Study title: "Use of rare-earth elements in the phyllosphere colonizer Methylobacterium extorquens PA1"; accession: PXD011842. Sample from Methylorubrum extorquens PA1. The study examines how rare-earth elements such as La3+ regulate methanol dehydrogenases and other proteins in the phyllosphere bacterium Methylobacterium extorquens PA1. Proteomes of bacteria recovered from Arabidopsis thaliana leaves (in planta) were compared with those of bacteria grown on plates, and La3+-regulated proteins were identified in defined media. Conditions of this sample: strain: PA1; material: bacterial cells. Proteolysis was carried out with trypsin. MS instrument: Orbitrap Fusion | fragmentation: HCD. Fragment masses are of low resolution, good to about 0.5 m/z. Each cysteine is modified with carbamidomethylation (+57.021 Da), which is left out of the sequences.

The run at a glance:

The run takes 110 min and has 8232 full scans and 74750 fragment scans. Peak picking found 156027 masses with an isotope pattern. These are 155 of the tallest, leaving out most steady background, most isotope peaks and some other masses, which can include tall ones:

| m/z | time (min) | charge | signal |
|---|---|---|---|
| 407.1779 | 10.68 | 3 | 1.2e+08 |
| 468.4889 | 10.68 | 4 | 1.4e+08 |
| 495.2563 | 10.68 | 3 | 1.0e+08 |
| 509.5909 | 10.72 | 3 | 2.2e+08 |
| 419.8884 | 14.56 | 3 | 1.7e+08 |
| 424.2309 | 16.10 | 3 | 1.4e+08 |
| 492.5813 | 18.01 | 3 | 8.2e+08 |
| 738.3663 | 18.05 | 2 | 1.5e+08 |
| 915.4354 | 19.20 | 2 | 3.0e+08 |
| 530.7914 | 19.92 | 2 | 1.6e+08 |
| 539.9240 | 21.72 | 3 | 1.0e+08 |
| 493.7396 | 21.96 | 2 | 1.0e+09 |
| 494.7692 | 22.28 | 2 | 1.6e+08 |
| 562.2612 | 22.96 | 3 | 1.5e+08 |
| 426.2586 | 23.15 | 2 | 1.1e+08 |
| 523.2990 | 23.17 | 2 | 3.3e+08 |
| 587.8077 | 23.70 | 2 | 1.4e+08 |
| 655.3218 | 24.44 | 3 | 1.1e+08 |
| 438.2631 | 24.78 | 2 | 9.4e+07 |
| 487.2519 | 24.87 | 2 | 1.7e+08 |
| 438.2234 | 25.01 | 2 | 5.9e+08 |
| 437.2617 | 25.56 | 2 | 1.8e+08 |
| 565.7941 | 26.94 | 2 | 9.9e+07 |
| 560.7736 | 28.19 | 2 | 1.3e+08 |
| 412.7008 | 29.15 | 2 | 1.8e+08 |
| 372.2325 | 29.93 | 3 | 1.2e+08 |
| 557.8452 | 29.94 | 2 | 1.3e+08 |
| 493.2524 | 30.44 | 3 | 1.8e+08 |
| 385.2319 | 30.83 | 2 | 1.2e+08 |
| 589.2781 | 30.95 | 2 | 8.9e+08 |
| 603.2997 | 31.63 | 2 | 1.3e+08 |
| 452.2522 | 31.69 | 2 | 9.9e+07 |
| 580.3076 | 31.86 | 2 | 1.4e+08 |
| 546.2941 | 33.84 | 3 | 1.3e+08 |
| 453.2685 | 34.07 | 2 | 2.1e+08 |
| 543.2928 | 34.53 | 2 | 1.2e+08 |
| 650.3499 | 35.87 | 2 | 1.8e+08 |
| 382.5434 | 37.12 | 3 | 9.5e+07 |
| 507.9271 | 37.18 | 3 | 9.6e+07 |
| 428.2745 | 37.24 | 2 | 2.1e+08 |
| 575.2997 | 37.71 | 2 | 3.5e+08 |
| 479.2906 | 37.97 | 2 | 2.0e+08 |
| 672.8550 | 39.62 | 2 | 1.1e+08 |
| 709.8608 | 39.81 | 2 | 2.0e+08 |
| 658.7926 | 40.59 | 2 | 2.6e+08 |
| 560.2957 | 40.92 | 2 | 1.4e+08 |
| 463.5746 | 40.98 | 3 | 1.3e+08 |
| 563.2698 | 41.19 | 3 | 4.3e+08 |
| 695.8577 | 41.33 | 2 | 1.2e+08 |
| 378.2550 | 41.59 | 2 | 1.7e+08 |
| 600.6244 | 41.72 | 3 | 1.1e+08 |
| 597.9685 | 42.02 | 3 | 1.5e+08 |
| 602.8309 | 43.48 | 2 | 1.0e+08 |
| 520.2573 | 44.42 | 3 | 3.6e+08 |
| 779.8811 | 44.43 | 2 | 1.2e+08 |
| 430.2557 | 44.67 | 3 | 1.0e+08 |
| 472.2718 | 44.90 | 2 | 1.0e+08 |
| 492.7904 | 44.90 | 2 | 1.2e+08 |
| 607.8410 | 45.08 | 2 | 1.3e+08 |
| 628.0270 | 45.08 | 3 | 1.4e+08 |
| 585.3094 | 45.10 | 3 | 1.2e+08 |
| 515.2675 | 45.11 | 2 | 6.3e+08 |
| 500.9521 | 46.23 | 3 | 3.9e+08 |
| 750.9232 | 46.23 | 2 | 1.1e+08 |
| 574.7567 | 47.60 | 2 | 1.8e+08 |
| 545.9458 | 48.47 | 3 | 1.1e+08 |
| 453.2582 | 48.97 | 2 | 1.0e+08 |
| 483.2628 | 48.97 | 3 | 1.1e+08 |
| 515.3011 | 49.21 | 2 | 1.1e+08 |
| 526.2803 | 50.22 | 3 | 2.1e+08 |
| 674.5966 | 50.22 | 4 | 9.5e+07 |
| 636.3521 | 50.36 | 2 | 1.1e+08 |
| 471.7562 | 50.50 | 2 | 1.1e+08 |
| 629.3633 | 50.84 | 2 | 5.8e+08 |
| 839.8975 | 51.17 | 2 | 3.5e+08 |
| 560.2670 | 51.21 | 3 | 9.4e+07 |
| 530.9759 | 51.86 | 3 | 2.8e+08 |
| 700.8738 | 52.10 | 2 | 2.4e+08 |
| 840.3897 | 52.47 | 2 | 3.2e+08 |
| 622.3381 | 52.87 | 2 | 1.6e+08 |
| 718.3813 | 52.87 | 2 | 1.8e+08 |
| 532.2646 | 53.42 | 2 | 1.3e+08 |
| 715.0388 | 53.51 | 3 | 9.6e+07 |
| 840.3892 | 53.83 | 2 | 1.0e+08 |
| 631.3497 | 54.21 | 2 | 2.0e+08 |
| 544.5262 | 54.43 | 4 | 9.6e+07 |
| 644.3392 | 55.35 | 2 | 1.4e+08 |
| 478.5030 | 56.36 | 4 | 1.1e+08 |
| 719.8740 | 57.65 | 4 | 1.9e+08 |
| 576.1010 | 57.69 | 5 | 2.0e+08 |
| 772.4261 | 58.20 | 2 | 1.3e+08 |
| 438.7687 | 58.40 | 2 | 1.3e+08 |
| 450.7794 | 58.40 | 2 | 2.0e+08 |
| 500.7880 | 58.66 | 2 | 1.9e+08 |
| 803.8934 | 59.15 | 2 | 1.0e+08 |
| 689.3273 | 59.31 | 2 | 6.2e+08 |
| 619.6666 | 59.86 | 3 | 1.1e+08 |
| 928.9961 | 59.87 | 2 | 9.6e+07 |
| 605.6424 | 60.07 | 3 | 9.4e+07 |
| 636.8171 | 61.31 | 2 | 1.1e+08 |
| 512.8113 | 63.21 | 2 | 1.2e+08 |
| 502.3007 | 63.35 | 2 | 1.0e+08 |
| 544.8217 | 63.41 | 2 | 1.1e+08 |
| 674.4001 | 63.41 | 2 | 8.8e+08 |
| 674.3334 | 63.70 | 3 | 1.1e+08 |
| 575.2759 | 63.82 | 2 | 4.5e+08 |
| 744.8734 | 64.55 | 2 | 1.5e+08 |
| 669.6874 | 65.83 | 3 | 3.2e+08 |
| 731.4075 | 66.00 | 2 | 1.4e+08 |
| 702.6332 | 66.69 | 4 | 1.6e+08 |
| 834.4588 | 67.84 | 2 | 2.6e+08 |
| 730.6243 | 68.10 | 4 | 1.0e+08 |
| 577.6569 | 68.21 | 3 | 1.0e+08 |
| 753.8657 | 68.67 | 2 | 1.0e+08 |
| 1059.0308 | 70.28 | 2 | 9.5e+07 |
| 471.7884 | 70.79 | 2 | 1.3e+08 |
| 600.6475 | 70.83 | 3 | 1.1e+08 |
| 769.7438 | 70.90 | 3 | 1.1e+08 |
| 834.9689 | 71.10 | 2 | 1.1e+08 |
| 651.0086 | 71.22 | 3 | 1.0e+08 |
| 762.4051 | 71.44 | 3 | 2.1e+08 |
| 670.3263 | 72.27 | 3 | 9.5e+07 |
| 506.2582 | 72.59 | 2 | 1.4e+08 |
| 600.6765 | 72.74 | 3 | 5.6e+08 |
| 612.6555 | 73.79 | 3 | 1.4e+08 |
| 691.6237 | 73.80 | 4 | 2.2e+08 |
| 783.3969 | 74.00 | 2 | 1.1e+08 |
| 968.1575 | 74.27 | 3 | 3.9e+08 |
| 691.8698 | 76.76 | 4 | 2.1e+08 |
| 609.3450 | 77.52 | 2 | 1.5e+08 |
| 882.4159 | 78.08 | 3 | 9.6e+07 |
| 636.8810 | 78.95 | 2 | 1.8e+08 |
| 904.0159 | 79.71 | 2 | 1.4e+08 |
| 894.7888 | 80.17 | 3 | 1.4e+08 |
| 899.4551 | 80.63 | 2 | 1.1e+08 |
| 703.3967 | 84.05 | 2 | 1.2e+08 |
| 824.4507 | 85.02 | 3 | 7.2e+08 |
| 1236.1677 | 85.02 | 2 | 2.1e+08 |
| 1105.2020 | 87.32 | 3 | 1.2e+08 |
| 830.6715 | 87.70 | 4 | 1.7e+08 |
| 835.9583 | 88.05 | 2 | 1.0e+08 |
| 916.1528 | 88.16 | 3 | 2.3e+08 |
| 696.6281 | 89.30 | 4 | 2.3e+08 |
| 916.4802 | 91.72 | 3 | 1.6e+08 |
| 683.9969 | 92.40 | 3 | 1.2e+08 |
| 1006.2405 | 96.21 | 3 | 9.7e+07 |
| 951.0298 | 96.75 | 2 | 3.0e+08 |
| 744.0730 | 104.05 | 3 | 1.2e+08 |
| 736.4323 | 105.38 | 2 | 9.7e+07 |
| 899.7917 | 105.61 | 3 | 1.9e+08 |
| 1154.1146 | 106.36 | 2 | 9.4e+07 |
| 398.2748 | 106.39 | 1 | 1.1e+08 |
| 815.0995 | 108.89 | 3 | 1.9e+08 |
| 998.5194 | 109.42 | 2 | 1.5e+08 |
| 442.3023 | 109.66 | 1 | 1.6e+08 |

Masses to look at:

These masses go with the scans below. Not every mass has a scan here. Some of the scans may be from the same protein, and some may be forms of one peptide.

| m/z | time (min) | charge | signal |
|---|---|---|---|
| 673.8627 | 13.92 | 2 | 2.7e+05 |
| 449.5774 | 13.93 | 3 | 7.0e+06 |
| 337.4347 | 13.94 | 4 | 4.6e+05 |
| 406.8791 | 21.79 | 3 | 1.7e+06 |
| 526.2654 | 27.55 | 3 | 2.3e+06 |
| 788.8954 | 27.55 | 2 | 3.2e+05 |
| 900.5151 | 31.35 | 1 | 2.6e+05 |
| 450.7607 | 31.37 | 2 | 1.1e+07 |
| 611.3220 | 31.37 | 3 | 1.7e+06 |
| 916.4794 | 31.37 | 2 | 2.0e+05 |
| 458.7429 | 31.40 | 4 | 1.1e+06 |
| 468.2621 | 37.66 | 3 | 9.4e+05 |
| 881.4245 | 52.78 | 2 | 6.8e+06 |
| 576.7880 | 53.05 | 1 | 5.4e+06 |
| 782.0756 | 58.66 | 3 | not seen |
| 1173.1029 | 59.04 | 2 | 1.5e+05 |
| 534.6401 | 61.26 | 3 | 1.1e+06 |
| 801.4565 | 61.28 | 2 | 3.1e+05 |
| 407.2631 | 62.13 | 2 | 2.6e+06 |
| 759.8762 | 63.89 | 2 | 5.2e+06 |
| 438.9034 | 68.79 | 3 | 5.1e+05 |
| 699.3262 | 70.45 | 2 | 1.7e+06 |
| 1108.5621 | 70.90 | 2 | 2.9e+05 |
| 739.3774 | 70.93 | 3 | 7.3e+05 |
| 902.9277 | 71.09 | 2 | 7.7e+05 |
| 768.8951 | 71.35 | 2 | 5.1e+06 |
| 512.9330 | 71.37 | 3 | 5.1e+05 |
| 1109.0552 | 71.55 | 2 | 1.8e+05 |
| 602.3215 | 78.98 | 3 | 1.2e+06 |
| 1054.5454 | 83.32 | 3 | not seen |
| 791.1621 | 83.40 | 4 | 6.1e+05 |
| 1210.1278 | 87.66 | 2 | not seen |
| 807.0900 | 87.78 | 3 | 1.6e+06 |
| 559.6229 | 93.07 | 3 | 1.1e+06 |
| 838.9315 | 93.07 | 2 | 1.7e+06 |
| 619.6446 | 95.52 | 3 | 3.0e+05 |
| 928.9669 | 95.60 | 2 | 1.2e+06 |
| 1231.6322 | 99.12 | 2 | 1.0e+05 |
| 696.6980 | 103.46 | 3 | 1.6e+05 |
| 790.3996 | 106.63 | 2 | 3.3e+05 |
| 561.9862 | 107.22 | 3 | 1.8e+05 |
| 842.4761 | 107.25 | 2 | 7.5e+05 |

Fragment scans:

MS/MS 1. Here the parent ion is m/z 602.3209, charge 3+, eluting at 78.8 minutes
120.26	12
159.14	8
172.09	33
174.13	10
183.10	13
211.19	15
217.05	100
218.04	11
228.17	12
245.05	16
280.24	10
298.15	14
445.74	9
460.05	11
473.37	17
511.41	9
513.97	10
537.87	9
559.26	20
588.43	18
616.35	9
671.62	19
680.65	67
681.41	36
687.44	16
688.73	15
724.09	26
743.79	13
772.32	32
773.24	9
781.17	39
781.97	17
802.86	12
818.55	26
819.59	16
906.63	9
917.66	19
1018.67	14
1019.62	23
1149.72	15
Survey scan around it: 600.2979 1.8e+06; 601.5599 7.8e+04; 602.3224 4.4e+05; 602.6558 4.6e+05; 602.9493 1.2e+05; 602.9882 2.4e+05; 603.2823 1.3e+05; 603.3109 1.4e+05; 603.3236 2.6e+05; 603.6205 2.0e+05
Peak identities: 473.37 [y4], 588.43 [y5 +D], 687.44 [y6 +V], 818.55 [y7 +M], 917.66 [y8 +V], 1018.67 [y9 +T], 1149.72 [y10 +M], 680.65 [y12++ +PL], 724.09 [y13++ +S], 781.17 [y14++ +N], 671.62 [y12-H2O++], 819.59 [y7 13C]
Possible peptides:
  MINSPLMTVMVDAVRK [99%]

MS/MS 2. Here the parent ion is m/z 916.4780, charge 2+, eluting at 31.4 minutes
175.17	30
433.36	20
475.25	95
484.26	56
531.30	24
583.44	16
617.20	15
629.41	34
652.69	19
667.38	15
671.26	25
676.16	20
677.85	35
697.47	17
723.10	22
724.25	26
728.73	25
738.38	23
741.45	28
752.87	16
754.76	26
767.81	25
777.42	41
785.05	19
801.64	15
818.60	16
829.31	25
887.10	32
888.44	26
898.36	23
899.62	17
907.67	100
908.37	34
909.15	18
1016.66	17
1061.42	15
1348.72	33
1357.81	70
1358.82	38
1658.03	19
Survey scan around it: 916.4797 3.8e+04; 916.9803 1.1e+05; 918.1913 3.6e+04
Peak identities: 175.17 [y1 +R], 475.25 [y5], 1348.72 [y13], 484.26 [b4], 741.45 [b6 +KE], 1357.81 [b12], 1658.03 [b16], 671.26 [y7-H2O], 907.67 [parent-H2O++], 908.37 [parent-NH3++], 1358.82 [b12 13C]
Possible peptides:
  VRIDKESTTIVDGAGDR [90%]

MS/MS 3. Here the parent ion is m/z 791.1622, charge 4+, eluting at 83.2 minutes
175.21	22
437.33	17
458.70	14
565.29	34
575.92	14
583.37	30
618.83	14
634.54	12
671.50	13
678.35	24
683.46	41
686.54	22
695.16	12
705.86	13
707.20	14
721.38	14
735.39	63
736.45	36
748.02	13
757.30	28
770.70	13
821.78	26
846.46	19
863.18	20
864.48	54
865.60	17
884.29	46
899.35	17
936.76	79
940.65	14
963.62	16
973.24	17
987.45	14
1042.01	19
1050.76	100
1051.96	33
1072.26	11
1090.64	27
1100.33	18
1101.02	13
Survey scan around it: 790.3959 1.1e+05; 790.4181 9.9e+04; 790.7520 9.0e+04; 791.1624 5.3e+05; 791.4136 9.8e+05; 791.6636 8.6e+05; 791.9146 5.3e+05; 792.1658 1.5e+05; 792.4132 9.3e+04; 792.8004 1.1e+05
Peak identities: 175.21 [y1 +R], 437.33 [y3 +FD], 565.29 [y4 +Q], 678.35 [y5 +L], 735.39 [y6 +G], 864.48 [y7 +E], 963.62 [y8 +V], 683.46 [b7], 721.38 [b14++], 757.30 [b15++ +A], 821.78 [b16++ +E], 936.76 [b18++ +TE], 1050.76 [b20++ +LD], 1100.33 [b21++ +V], 846.46 [y7-H2O], 748.02 [b15-H2O++], 863.18 [b17-H2O++], 736.45 [y6 13C]
Possible peptides:
  VGKEGVITVEEAKTAETELDVVEGLQFDR [90%]

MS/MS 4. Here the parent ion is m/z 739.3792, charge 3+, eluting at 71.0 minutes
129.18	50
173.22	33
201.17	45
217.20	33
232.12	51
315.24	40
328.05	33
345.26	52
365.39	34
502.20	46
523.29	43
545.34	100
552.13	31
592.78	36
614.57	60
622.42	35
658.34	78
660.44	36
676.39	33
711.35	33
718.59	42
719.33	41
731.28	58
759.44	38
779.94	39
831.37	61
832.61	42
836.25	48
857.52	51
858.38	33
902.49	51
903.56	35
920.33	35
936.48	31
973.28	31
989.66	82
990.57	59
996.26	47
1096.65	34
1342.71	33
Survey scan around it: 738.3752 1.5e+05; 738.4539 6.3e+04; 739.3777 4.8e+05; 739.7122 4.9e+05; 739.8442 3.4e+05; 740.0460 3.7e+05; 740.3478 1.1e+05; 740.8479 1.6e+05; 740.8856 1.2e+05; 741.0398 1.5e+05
Peak identities: 232.12 [y2 +GR], 345.26 [y3 +I], 660.44 [y6 +DAE], 831.37 [y8 +NG], 902.49 [y9 +A], 989.66 [y10 +S], 552.13 [y11++ +I], 779.94 [y16++], 973.28 [y20++], 201.17 [b2 +VT], 658.34 [b7], 857.52 [b9 +AQ], 614.57 [b13++], 936.48 [b20++], 173.22 [a2], 545.34 [y5 or b6], 836.25 [y17++ or b18++], 858.38 [b9 13C], 903.56 [y9 13C], 990.57 [y10 13C]
Possible peptides:
  VTASDAIAQVGTISANGDAEIGR [99%]

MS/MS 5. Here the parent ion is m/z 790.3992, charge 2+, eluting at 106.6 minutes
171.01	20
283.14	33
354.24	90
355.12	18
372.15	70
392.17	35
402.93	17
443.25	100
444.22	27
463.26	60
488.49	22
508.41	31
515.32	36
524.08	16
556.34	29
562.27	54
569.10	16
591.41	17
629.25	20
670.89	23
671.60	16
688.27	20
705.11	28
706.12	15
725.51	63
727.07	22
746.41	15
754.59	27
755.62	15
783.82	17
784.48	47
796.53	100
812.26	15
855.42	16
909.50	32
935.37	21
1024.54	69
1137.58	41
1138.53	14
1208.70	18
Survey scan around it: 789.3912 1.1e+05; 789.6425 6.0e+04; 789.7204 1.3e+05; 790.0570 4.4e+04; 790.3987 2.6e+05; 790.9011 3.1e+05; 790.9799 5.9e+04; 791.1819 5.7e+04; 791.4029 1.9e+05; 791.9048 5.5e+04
Peak identities: -
Possible peptides: not identified

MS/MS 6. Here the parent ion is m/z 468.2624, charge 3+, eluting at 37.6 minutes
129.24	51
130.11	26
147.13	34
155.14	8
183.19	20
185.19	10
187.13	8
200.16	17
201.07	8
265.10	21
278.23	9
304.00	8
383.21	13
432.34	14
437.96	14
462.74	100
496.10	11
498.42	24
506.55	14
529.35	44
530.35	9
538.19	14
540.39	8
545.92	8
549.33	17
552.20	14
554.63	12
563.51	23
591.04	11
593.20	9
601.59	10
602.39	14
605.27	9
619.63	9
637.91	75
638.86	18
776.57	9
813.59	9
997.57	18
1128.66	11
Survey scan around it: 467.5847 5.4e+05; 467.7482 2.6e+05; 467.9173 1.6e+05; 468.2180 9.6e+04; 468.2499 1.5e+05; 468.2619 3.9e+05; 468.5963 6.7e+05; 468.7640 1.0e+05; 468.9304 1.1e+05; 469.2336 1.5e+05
Peak identities: 147.13 [y1 +K], 278.23 [y2 +M], 538.19 [y9++], 602.39 [y10++ +E], 637.91 [y11++ +A], 200.16 [b2 +KA], 563.51 [b10++], 129.24 [y1-H2O], 183.19 [b2-NH3], 540.39 [b5-NH3]
Possible peptides:
  KAEEVLRDALMK [99%]

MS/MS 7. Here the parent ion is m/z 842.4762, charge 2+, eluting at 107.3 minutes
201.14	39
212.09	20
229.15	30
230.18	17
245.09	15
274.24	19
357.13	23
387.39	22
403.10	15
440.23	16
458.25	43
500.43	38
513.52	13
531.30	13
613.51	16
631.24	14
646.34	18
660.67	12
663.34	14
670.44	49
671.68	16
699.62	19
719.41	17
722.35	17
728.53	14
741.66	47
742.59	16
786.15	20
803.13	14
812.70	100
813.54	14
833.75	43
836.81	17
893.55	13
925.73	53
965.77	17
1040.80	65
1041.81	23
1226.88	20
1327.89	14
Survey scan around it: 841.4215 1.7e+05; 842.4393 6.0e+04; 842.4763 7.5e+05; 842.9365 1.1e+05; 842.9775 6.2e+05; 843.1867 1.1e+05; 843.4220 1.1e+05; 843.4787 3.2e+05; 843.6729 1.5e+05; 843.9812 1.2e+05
Peak identities: 274.24 [y2 +VR], 387.39 [y3 +L], 500.43 [y4 +I], 613.51 [y5 +I], 670.44 [y6 +G], 741.66 [y7 +A], 812.70 [y8 +A], 925.73 [y9 +I], 1040.80 [y10 +D], 1226.88 [y11 +W], 1327.89 [y12 +T], 728.53 [y13++ +Q], 229.15 [b2 +DL], 357.13 [b3 +Q], 458.25 [b4 +T], 440.23 [b4-H2O], 201.14 [a2], 833.75 [parent-H2O++], 742.59 [y7 13C], 813.54 [y8 13C], 1041.81 [y10 13C]
Possible peptides:
  DLQTWDIAAGIILVR [99%]

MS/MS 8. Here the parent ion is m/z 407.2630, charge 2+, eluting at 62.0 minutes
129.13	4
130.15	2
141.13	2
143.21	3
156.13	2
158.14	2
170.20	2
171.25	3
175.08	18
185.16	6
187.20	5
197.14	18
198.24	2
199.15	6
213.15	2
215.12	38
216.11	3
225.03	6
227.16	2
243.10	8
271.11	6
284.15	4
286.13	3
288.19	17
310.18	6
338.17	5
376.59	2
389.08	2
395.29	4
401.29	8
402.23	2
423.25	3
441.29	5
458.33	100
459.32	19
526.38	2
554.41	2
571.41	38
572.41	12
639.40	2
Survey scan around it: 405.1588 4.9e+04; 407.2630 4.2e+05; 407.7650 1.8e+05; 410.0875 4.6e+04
Peak identities: 175.08 [y1 +R], 288.19 [y2 +L], 401.29 [y3 +L], 458.33 [y4 +G], 571.41 [y5 +I], 243.10 [b2 +EL], 526.38 [b5 +IGL], 639.40 [b6 +L], 158.14 [y1-NH3], 271.11 [y2-NH3], 441.29 [y4-NH3], 554.41 [y5-NH3], 225.03 [b2-H2O], 338.17 [b3-H2O], 395.29 [b4-H2O], 215.12 [a2], 402.23 [y3 13C], 459.32 [y4 13C], 572.41 [y5 13C]
Possible peptides:
  ELIGLLR [99%]

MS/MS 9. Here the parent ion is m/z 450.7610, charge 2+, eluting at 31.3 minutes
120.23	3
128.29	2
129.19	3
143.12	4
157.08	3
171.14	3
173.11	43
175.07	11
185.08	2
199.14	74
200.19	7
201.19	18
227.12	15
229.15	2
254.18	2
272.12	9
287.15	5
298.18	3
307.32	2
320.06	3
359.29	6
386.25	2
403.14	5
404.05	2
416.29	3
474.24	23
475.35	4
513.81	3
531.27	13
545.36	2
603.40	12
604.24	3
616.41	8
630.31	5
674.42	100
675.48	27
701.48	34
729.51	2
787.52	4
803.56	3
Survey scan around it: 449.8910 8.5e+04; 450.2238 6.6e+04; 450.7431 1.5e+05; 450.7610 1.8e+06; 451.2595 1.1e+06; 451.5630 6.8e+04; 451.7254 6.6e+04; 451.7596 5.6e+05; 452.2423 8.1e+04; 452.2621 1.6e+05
Peak identities: 175.07 [y1 +R], 403.14 [y3 +VE], 474.24 [y4 +A], 603.40 [y5 +E], 674.42 [y6 +A], 787.52 [y7 +I], 227.12 [b2 +LI], 298.18 [b3 +A], 157.08 [y1-H2O], 287.15 [y2-NH3], 386.25 [y3-NH3], 199.14 [a2], 475.35 [y4 13C], 604.24 [y5 13C], 675.48 [y6 13C]
Possible peptides:
  LIAEAVER [90%]
  LLAEAVER [10%]

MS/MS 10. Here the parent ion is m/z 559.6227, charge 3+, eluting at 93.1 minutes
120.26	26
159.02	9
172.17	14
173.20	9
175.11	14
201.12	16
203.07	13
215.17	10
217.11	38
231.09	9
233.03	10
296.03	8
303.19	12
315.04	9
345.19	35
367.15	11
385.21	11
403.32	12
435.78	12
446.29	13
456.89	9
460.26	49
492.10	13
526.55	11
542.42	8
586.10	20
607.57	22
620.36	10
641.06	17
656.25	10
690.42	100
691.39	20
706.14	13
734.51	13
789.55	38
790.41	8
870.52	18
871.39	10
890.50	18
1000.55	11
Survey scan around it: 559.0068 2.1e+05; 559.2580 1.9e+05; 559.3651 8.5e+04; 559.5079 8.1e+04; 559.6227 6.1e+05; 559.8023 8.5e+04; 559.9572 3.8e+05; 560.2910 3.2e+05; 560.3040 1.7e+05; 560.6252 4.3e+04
Relative to scan 1, this peptide measures about 128.09 Da lighter. Shifted by that mass: scan 1's y4 to 345.19 (y3 here), y5 to 460.26 (y4 here), y7 to 690.42 (y6 here), y8 to 789.55 (y7 here), y9 to 890.50 (y8 here).
Peak identities: 175.11 [y1 +R], 345.19 [y3 +AV], 460.26 [y4 +D], 690.42 [y6 +MV], 789.55 [y7 +V], 890.50 [y8 +T], 656.25 [b6], 385.21 [b7-H2O++], 435.78 [b8-H2O++], 217.11 [a2], 691.39 [y6 13C], 790.41 [y7 13C]
Possible peptides:
  MINSPLMTVMVDAVR [99%]

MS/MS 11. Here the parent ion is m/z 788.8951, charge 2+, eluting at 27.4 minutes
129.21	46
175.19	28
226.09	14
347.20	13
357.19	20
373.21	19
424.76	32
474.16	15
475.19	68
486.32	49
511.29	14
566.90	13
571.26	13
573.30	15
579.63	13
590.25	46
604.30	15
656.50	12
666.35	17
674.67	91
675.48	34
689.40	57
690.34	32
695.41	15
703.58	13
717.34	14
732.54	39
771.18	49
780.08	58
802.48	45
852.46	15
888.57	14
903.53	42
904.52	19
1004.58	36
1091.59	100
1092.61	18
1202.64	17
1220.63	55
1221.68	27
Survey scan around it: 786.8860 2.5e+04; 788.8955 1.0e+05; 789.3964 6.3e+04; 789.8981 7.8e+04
Against scan 2, this peptide measures about 255.17 Da lighter. The peaks in common include scan 2's y1 and y5. Shifted by that mass: that scan's b6 to 486.32 (b4 here).
Peak identities: 175.19 [y1 +R], 347.20 [y3 +GD], 475.19 [y5 +GA], 590.25 [y6 +D], 689.40 [y7 +V], 802.48 [y8 +I], 903.53 [y9 +T], 1004.58 [y10 +T], 1091.59 [y11 +S], 1220.63 [y12 +E], 732.54 [y14++ +DK], 357.19 [b3 +IDK], 486.32 [b4 +E], 573.30 [b5 +S], 888.57 [b8 +TTI], 656.50 [b6-H2O], 1202.64 [y12-H2O or a12], 780.08 [parent-H2O++], 690.34 [y7 13C], 904.52 [y9 13C], 1092.61 [y11 13C], 1221.68 [y12 13C]
Possible peptides:
  IDKESTTIVDGAGDR [99%]

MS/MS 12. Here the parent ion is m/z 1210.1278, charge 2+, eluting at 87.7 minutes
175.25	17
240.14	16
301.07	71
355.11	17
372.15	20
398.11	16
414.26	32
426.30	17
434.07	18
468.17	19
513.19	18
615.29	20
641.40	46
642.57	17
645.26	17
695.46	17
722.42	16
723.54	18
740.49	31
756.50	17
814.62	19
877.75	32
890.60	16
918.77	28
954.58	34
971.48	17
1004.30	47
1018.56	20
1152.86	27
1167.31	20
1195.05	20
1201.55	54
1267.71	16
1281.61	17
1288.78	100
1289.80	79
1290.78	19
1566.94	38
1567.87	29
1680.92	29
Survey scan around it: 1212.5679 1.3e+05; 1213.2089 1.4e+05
Peak identities: 175.25 [y1 +R], 877.75 [y7], 1288.78 [y11], 645.26 [y11++], 1566.94 [y13 +YD], 918.77 [y16++ +GVI], 1152.86 [y21++], 301.07 [b3 +DGQ], 414.26 [b4 +I], 513.19 [b5 +V], 641.40 [b7 +AG], 740.49 [b8 +V], 722.42 [b8-H2O], 723.54 [b8-NH3], 1281.61 [b13-H2O], 1201.55 [parent-H2O++], 642.57 [b7 13C], 1289.80 [y11 13C], 1567.87 [y13 13C]
Possible peptides:
  DGQIVAGVIYDPAKDELFIAER [99%]

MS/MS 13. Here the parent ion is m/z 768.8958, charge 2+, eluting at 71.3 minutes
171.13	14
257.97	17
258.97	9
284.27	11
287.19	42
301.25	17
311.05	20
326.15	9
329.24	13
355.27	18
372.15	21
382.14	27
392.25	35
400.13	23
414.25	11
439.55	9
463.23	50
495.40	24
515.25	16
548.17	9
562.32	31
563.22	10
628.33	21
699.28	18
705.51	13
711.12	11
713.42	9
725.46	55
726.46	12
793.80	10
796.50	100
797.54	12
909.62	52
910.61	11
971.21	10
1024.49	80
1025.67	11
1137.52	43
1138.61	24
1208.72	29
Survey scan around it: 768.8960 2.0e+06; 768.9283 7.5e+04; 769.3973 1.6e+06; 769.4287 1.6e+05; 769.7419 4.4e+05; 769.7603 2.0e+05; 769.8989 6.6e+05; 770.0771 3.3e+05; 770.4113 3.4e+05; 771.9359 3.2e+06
Peak identities: 392.25 [y3 +CGR], 463.23 [y4 +A], 562.32 [y5 +V], 725.46 [y6 +Y], 796.50 [y7 +A], 909.62 [y8 +L], 1024.49 [y9 +D], 1137.52 [y10 +L], 1208.72 [y11 +A], 171.13 [b2 +LG], 257.97 [b3 +S], 329.24 [b4 +A], 400.13 [b5 +A], 628.33 [b7 +LD], 311.05 [b4-H2O], 382.14 [b5-H2O], 495.40 [b6-H2O], 301.25 [a4], 372.15 [a5], 713.42 [a8], 563.22 [y5 13C], 726.46 [y6 13C], 797.54 [y7 13C], 910.61 [y8 13C], 1025.67 [y9 13C], 1138.61 [y10 13C]
Possible peptides:
  LGSAALDLAYVACGR [99%]

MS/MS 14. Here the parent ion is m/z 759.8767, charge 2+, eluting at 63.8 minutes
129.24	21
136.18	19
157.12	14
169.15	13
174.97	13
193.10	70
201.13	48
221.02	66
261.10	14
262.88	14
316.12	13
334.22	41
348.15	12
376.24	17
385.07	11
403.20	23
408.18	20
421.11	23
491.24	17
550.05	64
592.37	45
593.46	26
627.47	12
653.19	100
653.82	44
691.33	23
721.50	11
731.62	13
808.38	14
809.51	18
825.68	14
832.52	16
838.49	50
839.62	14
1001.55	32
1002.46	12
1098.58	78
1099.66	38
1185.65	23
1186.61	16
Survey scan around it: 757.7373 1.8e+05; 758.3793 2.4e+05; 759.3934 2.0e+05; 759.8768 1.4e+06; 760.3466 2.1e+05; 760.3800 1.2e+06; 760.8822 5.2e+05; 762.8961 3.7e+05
Peak identities: 491.24 [y4], 592.37 [y5 +T], 691.33 [y6 +V], 838.49 [y7 +F], 1001.55 [y8 +Y], 1098.58 [y9 +P], 550.05 [y9++], 1185.65 [y10 +S], 731.62 [y12++ +YL], 221.02 [b2 +GY], 334.22 [b3 +L], 421.11 [b4 +S], 316.12 [b3-H2O], 403.20 [b4-H2O], 193.10 [a2], 136.18 [immonium Y], 839.62 [y7 13C], 1002.46 [y8 13C], 1099.66 [y9 13C], 1186.61 [y10 13C]
Possible peptides:
  GYLSPYFVTNTEK [99%]

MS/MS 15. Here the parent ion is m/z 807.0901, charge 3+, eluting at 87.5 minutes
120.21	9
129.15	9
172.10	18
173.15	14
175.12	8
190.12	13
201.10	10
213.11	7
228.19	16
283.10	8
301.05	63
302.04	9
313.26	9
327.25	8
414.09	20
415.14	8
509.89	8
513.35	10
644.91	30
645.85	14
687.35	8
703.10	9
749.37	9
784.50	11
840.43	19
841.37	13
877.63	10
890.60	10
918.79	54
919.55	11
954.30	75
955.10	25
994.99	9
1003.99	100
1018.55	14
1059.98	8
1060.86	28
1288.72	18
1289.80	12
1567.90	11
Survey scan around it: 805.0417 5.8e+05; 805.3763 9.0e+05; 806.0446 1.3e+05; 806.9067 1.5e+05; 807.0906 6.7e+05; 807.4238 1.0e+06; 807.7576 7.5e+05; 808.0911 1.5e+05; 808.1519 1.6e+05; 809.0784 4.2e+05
The same neutral mass as scan 12, at another charge and at about the same time. Recurring here: scan 12's b3, b4, b5, y1, y7, y11, y11++ and y16++.
Peak identities: 175.12 [y1 +R], 877.63 [y7], 1288.72 [y11], 644.91 [y11++], 840.43 [y14++ +IYD], 918.79 [y16++ +GV], 954.30 [y17++ +A], 1003.99 [y18++ +V], 1059.98 [y19++ +I], 301.05 [b3 +DGQ], 414.09 [b4 +I], 513.35 [b5 +V], 283.10 [b3-H2O], 994.99 [y18-H2O++ or y18-NH3++], 120.21 [immonium F], 1289.80 [y11 13C]
Possible peptides:
  DGQIVAGVIYDPAKDELFIAER [90%]

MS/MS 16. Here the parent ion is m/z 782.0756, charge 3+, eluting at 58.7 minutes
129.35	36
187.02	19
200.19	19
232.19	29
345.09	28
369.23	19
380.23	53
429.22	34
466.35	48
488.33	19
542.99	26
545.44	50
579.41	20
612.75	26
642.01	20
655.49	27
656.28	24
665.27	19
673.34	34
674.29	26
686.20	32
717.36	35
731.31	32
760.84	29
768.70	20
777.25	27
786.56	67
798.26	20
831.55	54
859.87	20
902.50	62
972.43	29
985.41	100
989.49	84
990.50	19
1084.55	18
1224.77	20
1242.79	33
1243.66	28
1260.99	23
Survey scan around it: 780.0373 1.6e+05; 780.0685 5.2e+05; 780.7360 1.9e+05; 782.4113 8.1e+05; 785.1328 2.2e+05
Compared with scan 4, this peptide measures about 128.09 Da heavier. Shared peaks include scan 4's y2, y3, y8, y9 and y10. Moved by the same mass: scan 4's b7 to 786.56 (b8 here), b9 to 985.41 (b10 here).
Peak identities: 232.19 [y2 +GR], 345.09 [y3 +I], 545.44 [y5 +AE], 717.36 [y7 +GD], 831.55 [y8 +N], 902.50 [y9 +A], 989.49 [y10 +S], 673.34 [b7], 786.56 [b8 +I], 429.22 [b9++ +A], 985.41 [b10 +Q], 542.99 [b11++ +V], 1242.79 [b13 +GT], 972.43 [y10-NH3], 655.49 [b7-H2O], 1224.77 [b13-H2O], 200.19 [a2], 1084.55 [b11 or y11-H2O], 990.50 [y10 13C], 1243.66 [b13 13C]
Possible peptides:
  KVTASDAIAQVGTISANGDAEIGR [99%]

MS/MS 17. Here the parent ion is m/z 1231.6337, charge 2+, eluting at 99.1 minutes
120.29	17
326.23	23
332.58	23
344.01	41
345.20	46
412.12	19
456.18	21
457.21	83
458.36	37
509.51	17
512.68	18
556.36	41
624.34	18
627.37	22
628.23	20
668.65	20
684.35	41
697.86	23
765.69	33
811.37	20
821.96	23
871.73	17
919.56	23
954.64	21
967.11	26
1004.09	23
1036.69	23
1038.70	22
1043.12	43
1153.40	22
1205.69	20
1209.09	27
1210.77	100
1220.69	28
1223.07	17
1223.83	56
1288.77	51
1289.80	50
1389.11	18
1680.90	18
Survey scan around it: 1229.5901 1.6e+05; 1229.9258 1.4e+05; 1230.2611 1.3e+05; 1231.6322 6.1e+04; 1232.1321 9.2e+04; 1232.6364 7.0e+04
Peak identities: 1288.77 [y11], 344.01 [b3 +(carb)-DGQ], 457.21 [b4 +I], 556.36 [b5 +V], 627.37 [b6 +A], 684.35 [b7 +G], 326.23 [b3-H2O], 120.29 [immonium F], 1289.80 [y11 13C]
Possible peptides:
  (carb)-DGQIVAGVIYDPAKDELFIAER [35%]

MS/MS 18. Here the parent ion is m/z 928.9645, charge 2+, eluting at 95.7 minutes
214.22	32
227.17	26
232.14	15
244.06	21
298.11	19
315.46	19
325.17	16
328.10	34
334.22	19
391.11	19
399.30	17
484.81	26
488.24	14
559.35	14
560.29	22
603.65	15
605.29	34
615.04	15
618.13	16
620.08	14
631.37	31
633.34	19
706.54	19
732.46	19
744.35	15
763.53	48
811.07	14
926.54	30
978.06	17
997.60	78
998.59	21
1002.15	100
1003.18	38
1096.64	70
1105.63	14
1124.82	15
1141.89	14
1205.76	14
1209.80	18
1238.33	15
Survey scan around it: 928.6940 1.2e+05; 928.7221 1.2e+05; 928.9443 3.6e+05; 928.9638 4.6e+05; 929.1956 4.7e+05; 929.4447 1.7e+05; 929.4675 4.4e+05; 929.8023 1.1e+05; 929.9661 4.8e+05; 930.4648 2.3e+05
Peak identities: 232.14 [y2 +GR], 605.29 [y5 +PYL], 706.54 [y6 +T], 763.53 [y7 +G], 926.54 [y8 +Y], 997.60 [y9 +A], 1096.64 [y10 +V], 1209.80 [y11 +L], 244.06 [b2 +QD], 391.11 [b3 +F], 214.22 [y2-H2O], 227.17 [b2-NH3], 559.35 [b5-H2O], 560.29 [b5-NH3], 631.37 [b6-NH3], 744.35 [b7-NH3], 998.59 [y9 13C]
Possible peptides:
  QDFADALVAYGTPYLGR [99%]

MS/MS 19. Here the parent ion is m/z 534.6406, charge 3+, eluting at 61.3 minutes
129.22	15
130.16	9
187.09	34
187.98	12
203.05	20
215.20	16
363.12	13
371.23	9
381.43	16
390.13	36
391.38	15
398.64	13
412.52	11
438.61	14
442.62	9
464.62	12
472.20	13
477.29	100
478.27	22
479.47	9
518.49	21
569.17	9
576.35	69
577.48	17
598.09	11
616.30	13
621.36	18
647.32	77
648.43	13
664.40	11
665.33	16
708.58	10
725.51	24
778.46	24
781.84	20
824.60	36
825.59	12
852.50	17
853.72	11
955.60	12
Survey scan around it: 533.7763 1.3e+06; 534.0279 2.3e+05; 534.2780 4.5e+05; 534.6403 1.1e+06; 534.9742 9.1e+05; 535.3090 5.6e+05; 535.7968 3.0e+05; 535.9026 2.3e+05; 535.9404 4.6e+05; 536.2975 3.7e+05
Peak identities: 477.29 [y5], 576.35 [y6 +V], 647.32 [y7 +A], 778.46 [y8 +M], 725.51 [b7], 824.60 [b8 +V], 955.60 [b9 +M], 598.09 [b12-H2O++], 390.13 [y4 or y8++], 577.48 [y6 13C], 648.43 [y7 13C], 825.59 [b8 13C]
Possible peptides:
  LLKEVAAVMAVSGGTR [90%]

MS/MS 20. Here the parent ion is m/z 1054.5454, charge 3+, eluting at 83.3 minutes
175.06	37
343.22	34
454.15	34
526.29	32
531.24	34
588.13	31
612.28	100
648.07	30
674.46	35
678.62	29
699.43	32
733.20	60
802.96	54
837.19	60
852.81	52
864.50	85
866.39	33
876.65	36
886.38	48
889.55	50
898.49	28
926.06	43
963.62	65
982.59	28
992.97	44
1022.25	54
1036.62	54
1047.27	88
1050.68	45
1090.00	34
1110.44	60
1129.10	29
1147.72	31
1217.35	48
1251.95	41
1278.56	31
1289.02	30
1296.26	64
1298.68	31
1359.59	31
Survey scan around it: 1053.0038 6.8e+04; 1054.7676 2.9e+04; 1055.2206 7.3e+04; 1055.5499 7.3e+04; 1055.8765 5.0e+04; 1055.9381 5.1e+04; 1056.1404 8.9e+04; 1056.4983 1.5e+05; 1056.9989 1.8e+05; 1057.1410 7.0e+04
The same neutral mass as scan 3, at another charge and at about the same time. The peaks in common include scan 3's b20++, y1, y5, y7 and y8.
Peak identities: 175.06 [y1 +R], 678.62 [y5], 864.50 [y7 +EG], 963.62 [y8 +V], 674.46 [y18+++], 992.97 [b19++], 1050.68 [b20++ +D]
Possible peptides:
  VGKEGVITVEEAKTAETELDVVEGLQFDR [90%]

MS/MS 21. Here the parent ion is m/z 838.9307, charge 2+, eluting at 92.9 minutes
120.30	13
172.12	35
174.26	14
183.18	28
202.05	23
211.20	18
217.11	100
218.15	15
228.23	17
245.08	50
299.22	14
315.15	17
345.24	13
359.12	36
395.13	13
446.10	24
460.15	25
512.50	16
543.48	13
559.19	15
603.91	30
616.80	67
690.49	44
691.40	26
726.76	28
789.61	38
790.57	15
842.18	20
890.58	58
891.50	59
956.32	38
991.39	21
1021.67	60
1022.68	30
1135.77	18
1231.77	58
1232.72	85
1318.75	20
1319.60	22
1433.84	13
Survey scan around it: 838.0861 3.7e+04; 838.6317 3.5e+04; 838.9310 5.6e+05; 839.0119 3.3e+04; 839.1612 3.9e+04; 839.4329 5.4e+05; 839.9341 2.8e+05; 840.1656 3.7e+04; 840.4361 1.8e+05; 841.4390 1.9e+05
Same neutral mass as scan 10, in a different charge state and at about the same time. Recurring here: scan 10's y3, y4, y6, y7 and y8.
Peak identities: 345.24 [y3 +AVR], 460.15 [y4 +D], 690.49 [y6 +MV], 789.61 [y7 +V], 890.58 [y8 +T], 1021.67 [y9 +M], 1231.77 [y11 +PL], 616.80 [y11++], 1318.75 [y12 +S], 245.08 [b2 +MI], 359.12 [b3 +N], 543.48 [b5 +SP], 217.11 [a2], 446.10 [b4 or y8++], 559.19 [y5 or y10-H2O++], 691.40 [y6 13C], 790.57 [y7 13C], 1022.68 [y9 13C]
Possible peptides:
  MINSPLMTVMVDAVR [99%]

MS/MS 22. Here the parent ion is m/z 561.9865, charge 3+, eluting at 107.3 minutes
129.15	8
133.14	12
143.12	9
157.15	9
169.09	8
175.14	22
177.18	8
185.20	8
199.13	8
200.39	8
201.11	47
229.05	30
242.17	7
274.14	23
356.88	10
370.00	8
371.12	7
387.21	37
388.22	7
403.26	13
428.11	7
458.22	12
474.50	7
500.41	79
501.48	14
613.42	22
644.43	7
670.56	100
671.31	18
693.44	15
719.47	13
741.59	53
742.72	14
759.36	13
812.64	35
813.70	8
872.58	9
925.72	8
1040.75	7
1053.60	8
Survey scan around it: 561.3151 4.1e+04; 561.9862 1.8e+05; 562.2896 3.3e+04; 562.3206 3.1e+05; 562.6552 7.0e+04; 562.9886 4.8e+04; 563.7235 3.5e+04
The same neutral mass as scan 7, at another charge and at about the same time. Recurring here: that scan's y3, y4, y5, y6, y7, y8, y9 and y10.
Peak identities: 175.14 [y1 +R], 274.14 [y2 +V], 387.21 [y3 +L], 500.41 [y4 +I], 613.42 [y5 +I], 670.56 [y6 +G], 741.59 [y7 +A], 812.64 [y8 +A], 925.72 [y9 +I], 1040.75 [y10 +D], 229.05 [b2 +DL], 458.22 [b4 +QT], 644.43 [b5 +W], 759.36 [b6 +D], 872.58 [b7 +I], 157.15 [y1-H2O], 719.47 [y13-H2O++], 1053.60 [b10-H2O], 201.11 [a2], 388.22 [y3 13C], 501.48 [y4 13C], 742.72 [y7 13C], 813.70 [y8 13C]
Possible peptides:
  DLQTWDIAAGIILVR [99%]

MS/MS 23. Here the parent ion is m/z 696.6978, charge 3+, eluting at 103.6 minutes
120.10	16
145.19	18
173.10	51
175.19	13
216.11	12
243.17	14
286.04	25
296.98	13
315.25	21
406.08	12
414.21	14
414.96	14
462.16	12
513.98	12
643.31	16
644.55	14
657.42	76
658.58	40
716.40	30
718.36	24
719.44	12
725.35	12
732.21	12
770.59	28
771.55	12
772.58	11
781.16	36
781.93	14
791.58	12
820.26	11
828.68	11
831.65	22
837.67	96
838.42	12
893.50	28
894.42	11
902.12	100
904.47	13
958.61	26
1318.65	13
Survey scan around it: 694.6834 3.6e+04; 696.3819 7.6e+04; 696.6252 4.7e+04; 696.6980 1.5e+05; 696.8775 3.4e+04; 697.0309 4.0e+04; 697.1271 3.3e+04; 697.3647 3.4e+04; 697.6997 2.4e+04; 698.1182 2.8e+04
Peak identities: 175.19 [y1 +R], 770.59 [y7], 781.16 [y13++], 837.67 [y14++ +L], 902.12 [y15++ +E], 958.61 [y16++ +I], 173.10 [b1 +(carb)-E], 286.04 [b2 +I], 1318.65 [b10], 828.68 [y14-H2O++], 657.42 [y6 or b5], 716.40 [b11++ or y12++], 120.10 [immonium F], 771.55 [y7 13C]
Possible peptides:
  (carb)-EIELEDRFENLGAQLLR [90%]

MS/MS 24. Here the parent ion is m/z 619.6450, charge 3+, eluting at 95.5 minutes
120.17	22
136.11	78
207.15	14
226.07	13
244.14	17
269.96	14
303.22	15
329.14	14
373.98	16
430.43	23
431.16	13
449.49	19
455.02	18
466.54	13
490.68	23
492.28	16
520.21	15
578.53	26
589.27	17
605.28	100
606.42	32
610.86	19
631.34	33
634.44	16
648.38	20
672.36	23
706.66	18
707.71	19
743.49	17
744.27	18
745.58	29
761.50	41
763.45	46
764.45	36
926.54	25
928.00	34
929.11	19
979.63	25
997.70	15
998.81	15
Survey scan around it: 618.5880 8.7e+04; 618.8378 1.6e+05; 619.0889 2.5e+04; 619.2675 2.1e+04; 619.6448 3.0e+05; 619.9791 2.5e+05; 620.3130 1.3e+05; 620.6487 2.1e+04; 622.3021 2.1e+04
Same neutral mass as scan 18, at another charge and at about the same time. Recurring here: that scan's b2, y6, y7, y8 and y9.
Peak identities: 303.22 [y5++], 706.66 [y6 +T], 763.45 [y7 +G], 926.54 [y8 +Y], 997.70 [y9 +A], 244.14 [b2 +QD], 648.38 [b6], 761.50 [b7 +L], 431.16 [b8++ +V], 466.54 [b9++ +A], 455.02 [y8-H2O++], 226.07 [b2-H2O], 631.34 [b6-NH3], 743.49 [b7-H2O], 605.28 [y5 or y11++], 120.17 [immonium F], 136.11 [immonium Y]
Possible peptides:
  QDFADALVAYGTPYLGR [99%]

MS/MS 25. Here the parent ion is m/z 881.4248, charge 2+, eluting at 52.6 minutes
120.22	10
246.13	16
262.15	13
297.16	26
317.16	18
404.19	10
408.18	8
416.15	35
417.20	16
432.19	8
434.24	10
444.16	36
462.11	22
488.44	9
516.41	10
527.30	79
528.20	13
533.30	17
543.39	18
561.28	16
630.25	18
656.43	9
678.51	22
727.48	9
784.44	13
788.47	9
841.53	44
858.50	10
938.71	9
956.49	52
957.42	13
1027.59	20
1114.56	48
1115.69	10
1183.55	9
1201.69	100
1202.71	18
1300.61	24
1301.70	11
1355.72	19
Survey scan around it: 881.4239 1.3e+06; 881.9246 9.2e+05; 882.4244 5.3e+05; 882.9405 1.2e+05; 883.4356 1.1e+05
Peak identities: 246.13 [y2 +AR], 317.16 [y3 +A], 527.30 [y5 +PL], 656.43 [y6 +E], 727.48 [y7 +A], 784.44 [y8 +G], 841.53 [y9 +G], 956.49 [y10 +D], 1027.59 [y11 +A], 1114.56 [y12 +S], 1201.69 [y13 +S], 1300.61 [y14 +V], 462.11 [b5], 561.28 [b6 +V], 1183.55 [y13-H2O], 297.16 [b4-H2O], 444.16 [b5-H2O], 543.39 [b6-H2O], 630.25 [b7-H2O], 434.24 [a5], 533.30 [a6], 120.22 [immonium F], 528.20 [y5 13C], 957.42 [y10 13C], 1115.69 [y12 13C], 1202.71 [y13 13C], 1301.70 [y14 13C]
Possible peptides:
  EAGGFVSSADGGAEPLAAR [99%]

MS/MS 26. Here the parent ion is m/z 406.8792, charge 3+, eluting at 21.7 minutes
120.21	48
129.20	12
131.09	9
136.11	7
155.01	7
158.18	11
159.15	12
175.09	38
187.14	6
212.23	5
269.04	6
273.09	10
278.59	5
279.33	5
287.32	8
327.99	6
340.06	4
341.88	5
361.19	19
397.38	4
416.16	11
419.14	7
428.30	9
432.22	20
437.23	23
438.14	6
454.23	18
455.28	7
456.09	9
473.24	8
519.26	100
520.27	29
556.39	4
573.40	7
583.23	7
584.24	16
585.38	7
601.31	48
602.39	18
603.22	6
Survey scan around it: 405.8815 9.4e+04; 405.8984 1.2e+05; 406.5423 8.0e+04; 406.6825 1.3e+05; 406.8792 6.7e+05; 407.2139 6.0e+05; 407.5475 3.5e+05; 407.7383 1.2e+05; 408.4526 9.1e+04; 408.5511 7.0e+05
Peak identities: 175.09 [y1 +R], 361.19 [y3 +AD], 432.22 [y4 +A], 519.26 [y5 +S], 340.06 [b4], 454.23 [b5 +N], 601.31 [b6 +F], 273.09 [y2-NH3], 437.23 [b5-NH3], 584.24 [b6-NH3], 158.18 [a2 or y1-NH3], 120.21 [immonium F], 438.14 [b5-NH3 13C], 455.28 [b5 13C], 520.27 [y5 13C], 585.38 [b6-NH3 13C], 602.39 [b6 13C]
Possible peptides:
  KGPGNFVSAADR [99%]

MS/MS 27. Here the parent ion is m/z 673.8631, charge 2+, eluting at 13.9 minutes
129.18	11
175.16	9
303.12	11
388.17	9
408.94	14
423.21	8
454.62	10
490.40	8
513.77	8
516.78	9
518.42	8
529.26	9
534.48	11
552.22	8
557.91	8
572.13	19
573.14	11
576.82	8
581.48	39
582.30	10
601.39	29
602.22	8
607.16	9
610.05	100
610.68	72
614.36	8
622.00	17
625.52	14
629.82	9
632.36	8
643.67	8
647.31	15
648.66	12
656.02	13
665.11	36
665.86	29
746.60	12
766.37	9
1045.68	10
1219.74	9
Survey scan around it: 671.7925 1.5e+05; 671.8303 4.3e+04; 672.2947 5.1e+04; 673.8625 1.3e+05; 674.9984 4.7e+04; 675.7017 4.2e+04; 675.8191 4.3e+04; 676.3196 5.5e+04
Against scan 26, this peptide measures about 128.10 Da heavier. Shared peaks include scan 26's b6. Shifted by that mass: scan 26's y1 to 303.12 (y2 here), y5 to 647.31 (y6 here).
Peak identities: 303.12 [y2 +RK], 647.31 [y6], 746.60 [y7 +V], 581.48 [y11++], 610.05 [y12++ +G], 601.39 [b6], 129.18 [y1-H2O], 513.77 [b11-H2O++], 665.11 [parent-H2O++], 602.22 [b6 13C]
Possible peptides:
  KGPGNFVSAADRK [99%]

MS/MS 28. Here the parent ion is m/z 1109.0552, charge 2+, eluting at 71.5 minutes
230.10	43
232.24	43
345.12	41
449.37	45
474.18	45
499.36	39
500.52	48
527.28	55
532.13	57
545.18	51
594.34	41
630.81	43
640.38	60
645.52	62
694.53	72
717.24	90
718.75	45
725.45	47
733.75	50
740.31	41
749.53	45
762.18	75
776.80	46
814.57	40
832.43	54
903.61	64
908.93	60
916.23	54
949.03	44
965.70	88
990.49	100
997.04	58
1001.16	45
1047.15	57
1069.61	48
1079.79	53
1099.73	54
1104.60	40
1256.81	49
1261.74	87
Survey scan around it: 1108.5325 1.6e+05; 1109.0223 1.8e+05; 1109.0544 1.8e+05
Compared with scan 16, the neutral mass is about 127.11 Da lighter. Recurring here: that scan's y2, y3 and y7.
Peak identities: 232.24 [y2 +GR], 345.12 [y3 +I], 717.24 [y7], 832.43 [y8 +N(deam)], 903.61 [y9 +A], 990.49 [y10 +S], 1261.74 [y13 +GTI], 640.38 [b7-H2O], 474.18 [b5 or y4], 545.18 [b6 or y5]
Possible peptides:
  VTASDAIAQVGTISAN(deam)GDAEIGR [75%]

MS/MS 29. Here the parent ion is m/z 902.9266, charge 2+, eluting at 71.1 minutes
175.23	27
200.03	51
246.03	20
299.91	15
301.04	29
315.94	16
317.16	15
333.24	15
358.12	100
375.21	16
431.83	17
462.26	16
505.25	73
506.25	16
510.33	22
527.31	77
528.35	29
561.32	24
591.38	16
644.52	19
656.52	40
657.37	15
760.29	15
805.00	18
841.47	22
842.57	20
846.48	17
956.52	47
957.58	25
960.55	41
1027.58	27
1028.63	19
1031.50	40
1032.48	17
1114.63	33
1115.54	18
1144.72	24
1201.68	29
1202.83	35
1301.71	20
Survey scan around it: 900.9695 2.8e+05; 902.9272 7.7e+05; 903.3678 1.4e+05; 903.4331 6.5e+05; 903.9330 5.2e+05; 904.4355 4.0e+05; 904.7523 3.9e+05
Relative to scan 25, the neutral mass is about 43.00 Da heavier. Shared peaks include that scan's y2, y5, y6, y9, y10, y11, y12 and y13. Shifted by that mass: that scan's b5 to 505.25.
Peak identities: 175.23 [y1 +R], 246.03 [y2 +A], 527.31 [y5 +PLA], 656.52 [y6 +E], 841.47 [y9 +GGA], 956.52 [y10 +D], 1027.58 [y11 +A], 1114.63 [y12 +S], 1201.68 [y13 +S], 301.04 [b3 +(carb)-EAG], 358.12 [b4 +G], 505.25 [b5 +F], 510.33 [y5-NH3], 760.29 [b8-H2O], 506.25 [b5 13C], 528.35 [y5 13C], 657.37 [y6 13C], 957.58 [y10 13C], 1028.63 [y11 13C], 1115.54 [y12 13C]
Possible peptides:
  (carb)-EAGGFVSSADGGAEPLAAR [90%]

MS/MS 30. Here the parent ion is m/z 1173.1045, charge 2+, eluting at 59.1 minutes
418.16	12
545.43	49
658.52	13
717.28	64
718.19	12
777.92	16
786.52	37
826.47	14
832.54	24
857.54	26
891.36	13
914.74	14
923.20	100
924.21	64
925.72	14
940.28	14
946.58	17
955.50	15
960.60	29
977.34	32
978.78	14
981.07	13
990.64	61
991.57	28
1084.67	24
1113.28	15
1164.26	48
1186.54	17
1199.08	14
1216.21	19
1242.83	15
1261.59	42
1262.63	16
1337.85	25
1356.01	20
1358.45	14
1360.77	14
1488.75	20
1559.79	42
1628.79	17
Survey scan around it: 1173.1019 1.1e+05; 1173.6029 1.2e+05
Against scan 16, this peptide measures about 0.99 Da heavier. The peaks in common include scan 16's b8, b13, y5 and y7.
Peak identities: 545.43 [y5], 717.28 [y7 +GD], 832.54 [y8 +N(deam)], 990.64 [y10 +SA], 1261.59 [y13 +GTI], 1360.77 [y14 +V], 1488.75 [y15 +Q], 1559.79 [y16 +A], 786.52 [b8], 857.54 [b9 +A], 1084.67 [b11 +QV], 1242.83 [b13 +GT], 1356.01 [b14 +I], 1628.79 [b17 +SAN(deam)], 1186.54 [y12-H2O], 1337.85 [b14-H2O], 1164.26 [parent-H2O++], 718.19 [y7 13C], 991.57 [y10 13C], 1262.63 [y13 13C]
Possible peptides:
  KVTASDAIAQVGTISAN(deam)GDAEIGR [90%]

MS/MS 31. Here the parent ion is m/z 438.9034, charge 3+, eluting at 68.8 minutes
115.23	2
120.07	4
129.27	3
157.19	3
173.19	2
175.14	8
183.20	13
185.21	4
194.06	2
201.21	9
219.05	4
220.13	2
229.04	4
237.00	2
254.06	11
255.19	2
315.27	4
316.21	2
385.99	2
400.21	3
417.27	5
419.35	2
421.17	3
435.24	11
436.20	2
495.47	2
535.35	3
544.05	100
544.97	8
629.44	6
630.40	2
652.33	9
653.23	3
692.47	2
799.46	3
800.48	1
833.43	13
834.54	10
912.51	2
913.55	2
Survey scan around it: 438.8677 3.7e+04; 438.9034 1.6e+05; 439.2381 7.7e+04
Peak identities: 175.14 [y1 +R], 435.24 [y3 +FI], 833.43 [y6 +PWD], 544.05 [y8++ +PR], 229.04 [b2 +ID], 157.19 [y1-H2O], 201.21 [a2], 120.07 [immonium F], 436.20 [y3 13C]
Possible peptides:
  IDPRPWDFIR [85%]

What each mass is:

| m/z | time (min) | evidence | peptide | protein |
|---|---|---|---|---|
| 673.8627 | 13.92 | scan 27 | KGPGNFVSAADRK | Inositol-1-monophosphatase (A0A1S1P2W4) |
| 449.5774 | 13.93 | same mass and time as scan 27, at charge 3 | KGPGNFVSAADRK | Inositol-1-monophosphatase (A0A1S1P2W4) |
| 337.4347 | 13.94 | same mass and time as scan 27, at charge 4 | KGPGNFVSAADRK | Inositol-1-monophosphatase (A0A1S1P2W4) |
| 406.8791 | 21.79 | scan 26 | KGPGNFVSAADR | Inositol-1-monophosphatase (A0A1S1P2W4) |
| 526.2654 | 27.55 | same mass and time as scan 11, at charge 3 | IDKESTTIVDGAGDR | groL |
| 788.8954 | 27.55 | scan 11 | IDKESTTIVDGAGDR | groL |
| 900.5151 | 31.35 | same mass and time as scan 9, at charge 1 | LIAEAVER | groL |
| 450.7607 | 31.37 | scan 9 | LIAEAVER | groL |
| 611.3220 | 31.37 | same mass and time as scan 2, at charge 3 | VRIDKESTTIVDGAGDR | groL |
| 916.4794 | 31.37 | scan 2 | VRIDKESTTIVDGAGDR | groL |
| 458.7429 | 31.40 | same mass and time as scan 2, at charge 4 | VRIDKESTTIVDGAGDR | groL |
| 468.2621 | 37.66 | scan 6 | KAEEVLRDALMK | Inositol-1-monophosphatase (A0A1S1P2W4) |
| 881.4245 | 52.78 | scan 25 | EAGGFVSSADGGAEPLAAR | Inositol-1-monophosphatase (A0A1S1P2W4) |
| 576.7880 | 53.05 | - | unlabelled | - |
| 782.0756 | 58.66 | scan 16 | KVTASDAIAQVGTISANGDAEIGR | groL |
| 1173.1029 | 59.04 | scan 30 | KVTASDAIAQVGTISAN(deam)GDAEIGR | groL |
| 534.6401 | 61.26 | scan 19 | LLKEVAAVMAVSGGTR | Inositol-1-monophosphatase (A0A1S1P2W4) |
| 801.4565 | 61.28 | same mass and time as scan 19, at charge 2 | LLKEVAAVMAVSGGTR | Inositol-1-monophosphatase (A0A1S1P2W4) |
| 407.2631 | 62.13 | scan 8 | ELIGLLR | Inositol-1-monophosphatase (A0A1S1P2W4) |
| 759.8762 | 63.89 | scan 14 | GYLSPYFVTNTEK | a variant or close relative of groL |
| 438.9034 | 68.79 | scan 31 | IDPRPWDFIR | - |
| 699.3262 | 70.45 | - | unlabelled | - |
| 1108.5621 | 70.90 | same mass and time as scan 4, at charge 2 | VTASDAIAQVGTISANGDAEIGR | groL |
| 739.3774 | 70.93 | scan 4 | VTASDAIAQVGTISANGDAEIGR | groL |
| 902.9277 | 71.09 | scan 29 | (carb)-EAGGFVSSADGGAEPLAAR | Inositol-1-monophosphatase (A0A1S1P2W4) |
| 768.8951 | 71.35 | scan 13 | LGSAALDLAYVACGR | Inositol-1-monophosphatase (A0A1S1P2W4) |
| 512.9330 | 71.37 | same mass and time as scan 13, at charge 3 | LGSAALDLAYVACGR | Inositol-1-monophosphatase (A0A1S1P2W4) |
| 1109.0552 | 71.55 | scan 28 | VTASDAIAQVGTISAN(deam)GDAEIGR (uncertain) | groL, if the peptide is right |
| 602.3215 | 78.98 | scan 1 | MINSPLMTVMVDAVRK | Inositol-1-monophosphatase (A0A1S1P2W4) |
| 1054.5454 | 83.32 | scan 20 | VGKEGVITVEEAKTAETELDVVEGLQFDR | groL |
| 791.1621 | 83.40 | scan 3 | VGKEGVITVEEAKTAETELDVVEGLQFDR | groL |
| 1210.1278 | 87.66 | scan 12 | DGQIVAGVIYDPAKDELFIAER | Inositol-1-monophosphatase (A0A1S1P2W4) |
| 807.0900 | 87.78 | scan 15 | DGQIVAGVIYDPAKDELFIAER | Inositol-1-monophosphatase (A0A1S1P2W4) |
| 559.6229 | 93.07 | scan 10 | MINSPLMTVMVDAVR | Inositol-1-monophosphatase (A0A1S1P2W4) |
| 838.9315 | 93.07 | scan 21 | MINSPLMTVMVDAVR | Inositol-1-monophosphatase (A0A1S1P2W4) |
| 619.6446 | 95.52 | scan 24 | QDFADALVAYGTPYLGR | Inositol-1-monophosphatase (A0A1S1P2W4) |
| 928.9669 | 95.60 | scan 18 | QDFADALVAYGTPYLGR | Inositol-1-monophosphatase (A0A1S1P2W4) |
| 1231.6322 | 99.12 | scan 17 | (carb)-DGQIVAGVIYDPAKDELFIAER (only a guess) | Inositol-1-monophosphatase (A0A1S1P2W4), if the peptide is right |
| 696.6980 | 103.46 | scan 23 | (carb)-EIELEDRFENLGAQLLR | groL |
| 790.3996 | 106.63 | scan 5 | unlabelled | - |
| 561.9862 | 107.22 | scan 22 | DLQTWDIAAGIILVR | Inositol-1-monophosphatase (A0A1S1P2W4) |
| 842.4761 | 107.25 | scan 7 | DLQTWDIAAGIILVR | Inositol-1-monophosphatase (A0A1S1P2W4) |

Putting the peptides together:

- Scans 1, 6, 7, 8, 10, 12, 13, 15, 18, 19, 21, 22, 24, 25, 26, 27 and 29: 12 peptides of Inositol-1-monophosphatase (BK022_18435, A0A1S1P2W4, Methylorubrum extorquens). These scans cover residues 1-16, 36-59, 110-131, 148-164, 170-185, 187-201, 209-242 and 254-260 of its 264 residues. Scan 17 may belong here too.
- Scans 2, 3, 4, 9, 11, 14, 16, 20, 23 and 30: 8 peptides of Chaperonin GroEL (groL, A0AAX3WAC8, Methylorubrum extorquens) or of its close relatives. Scan 28 may belong here too.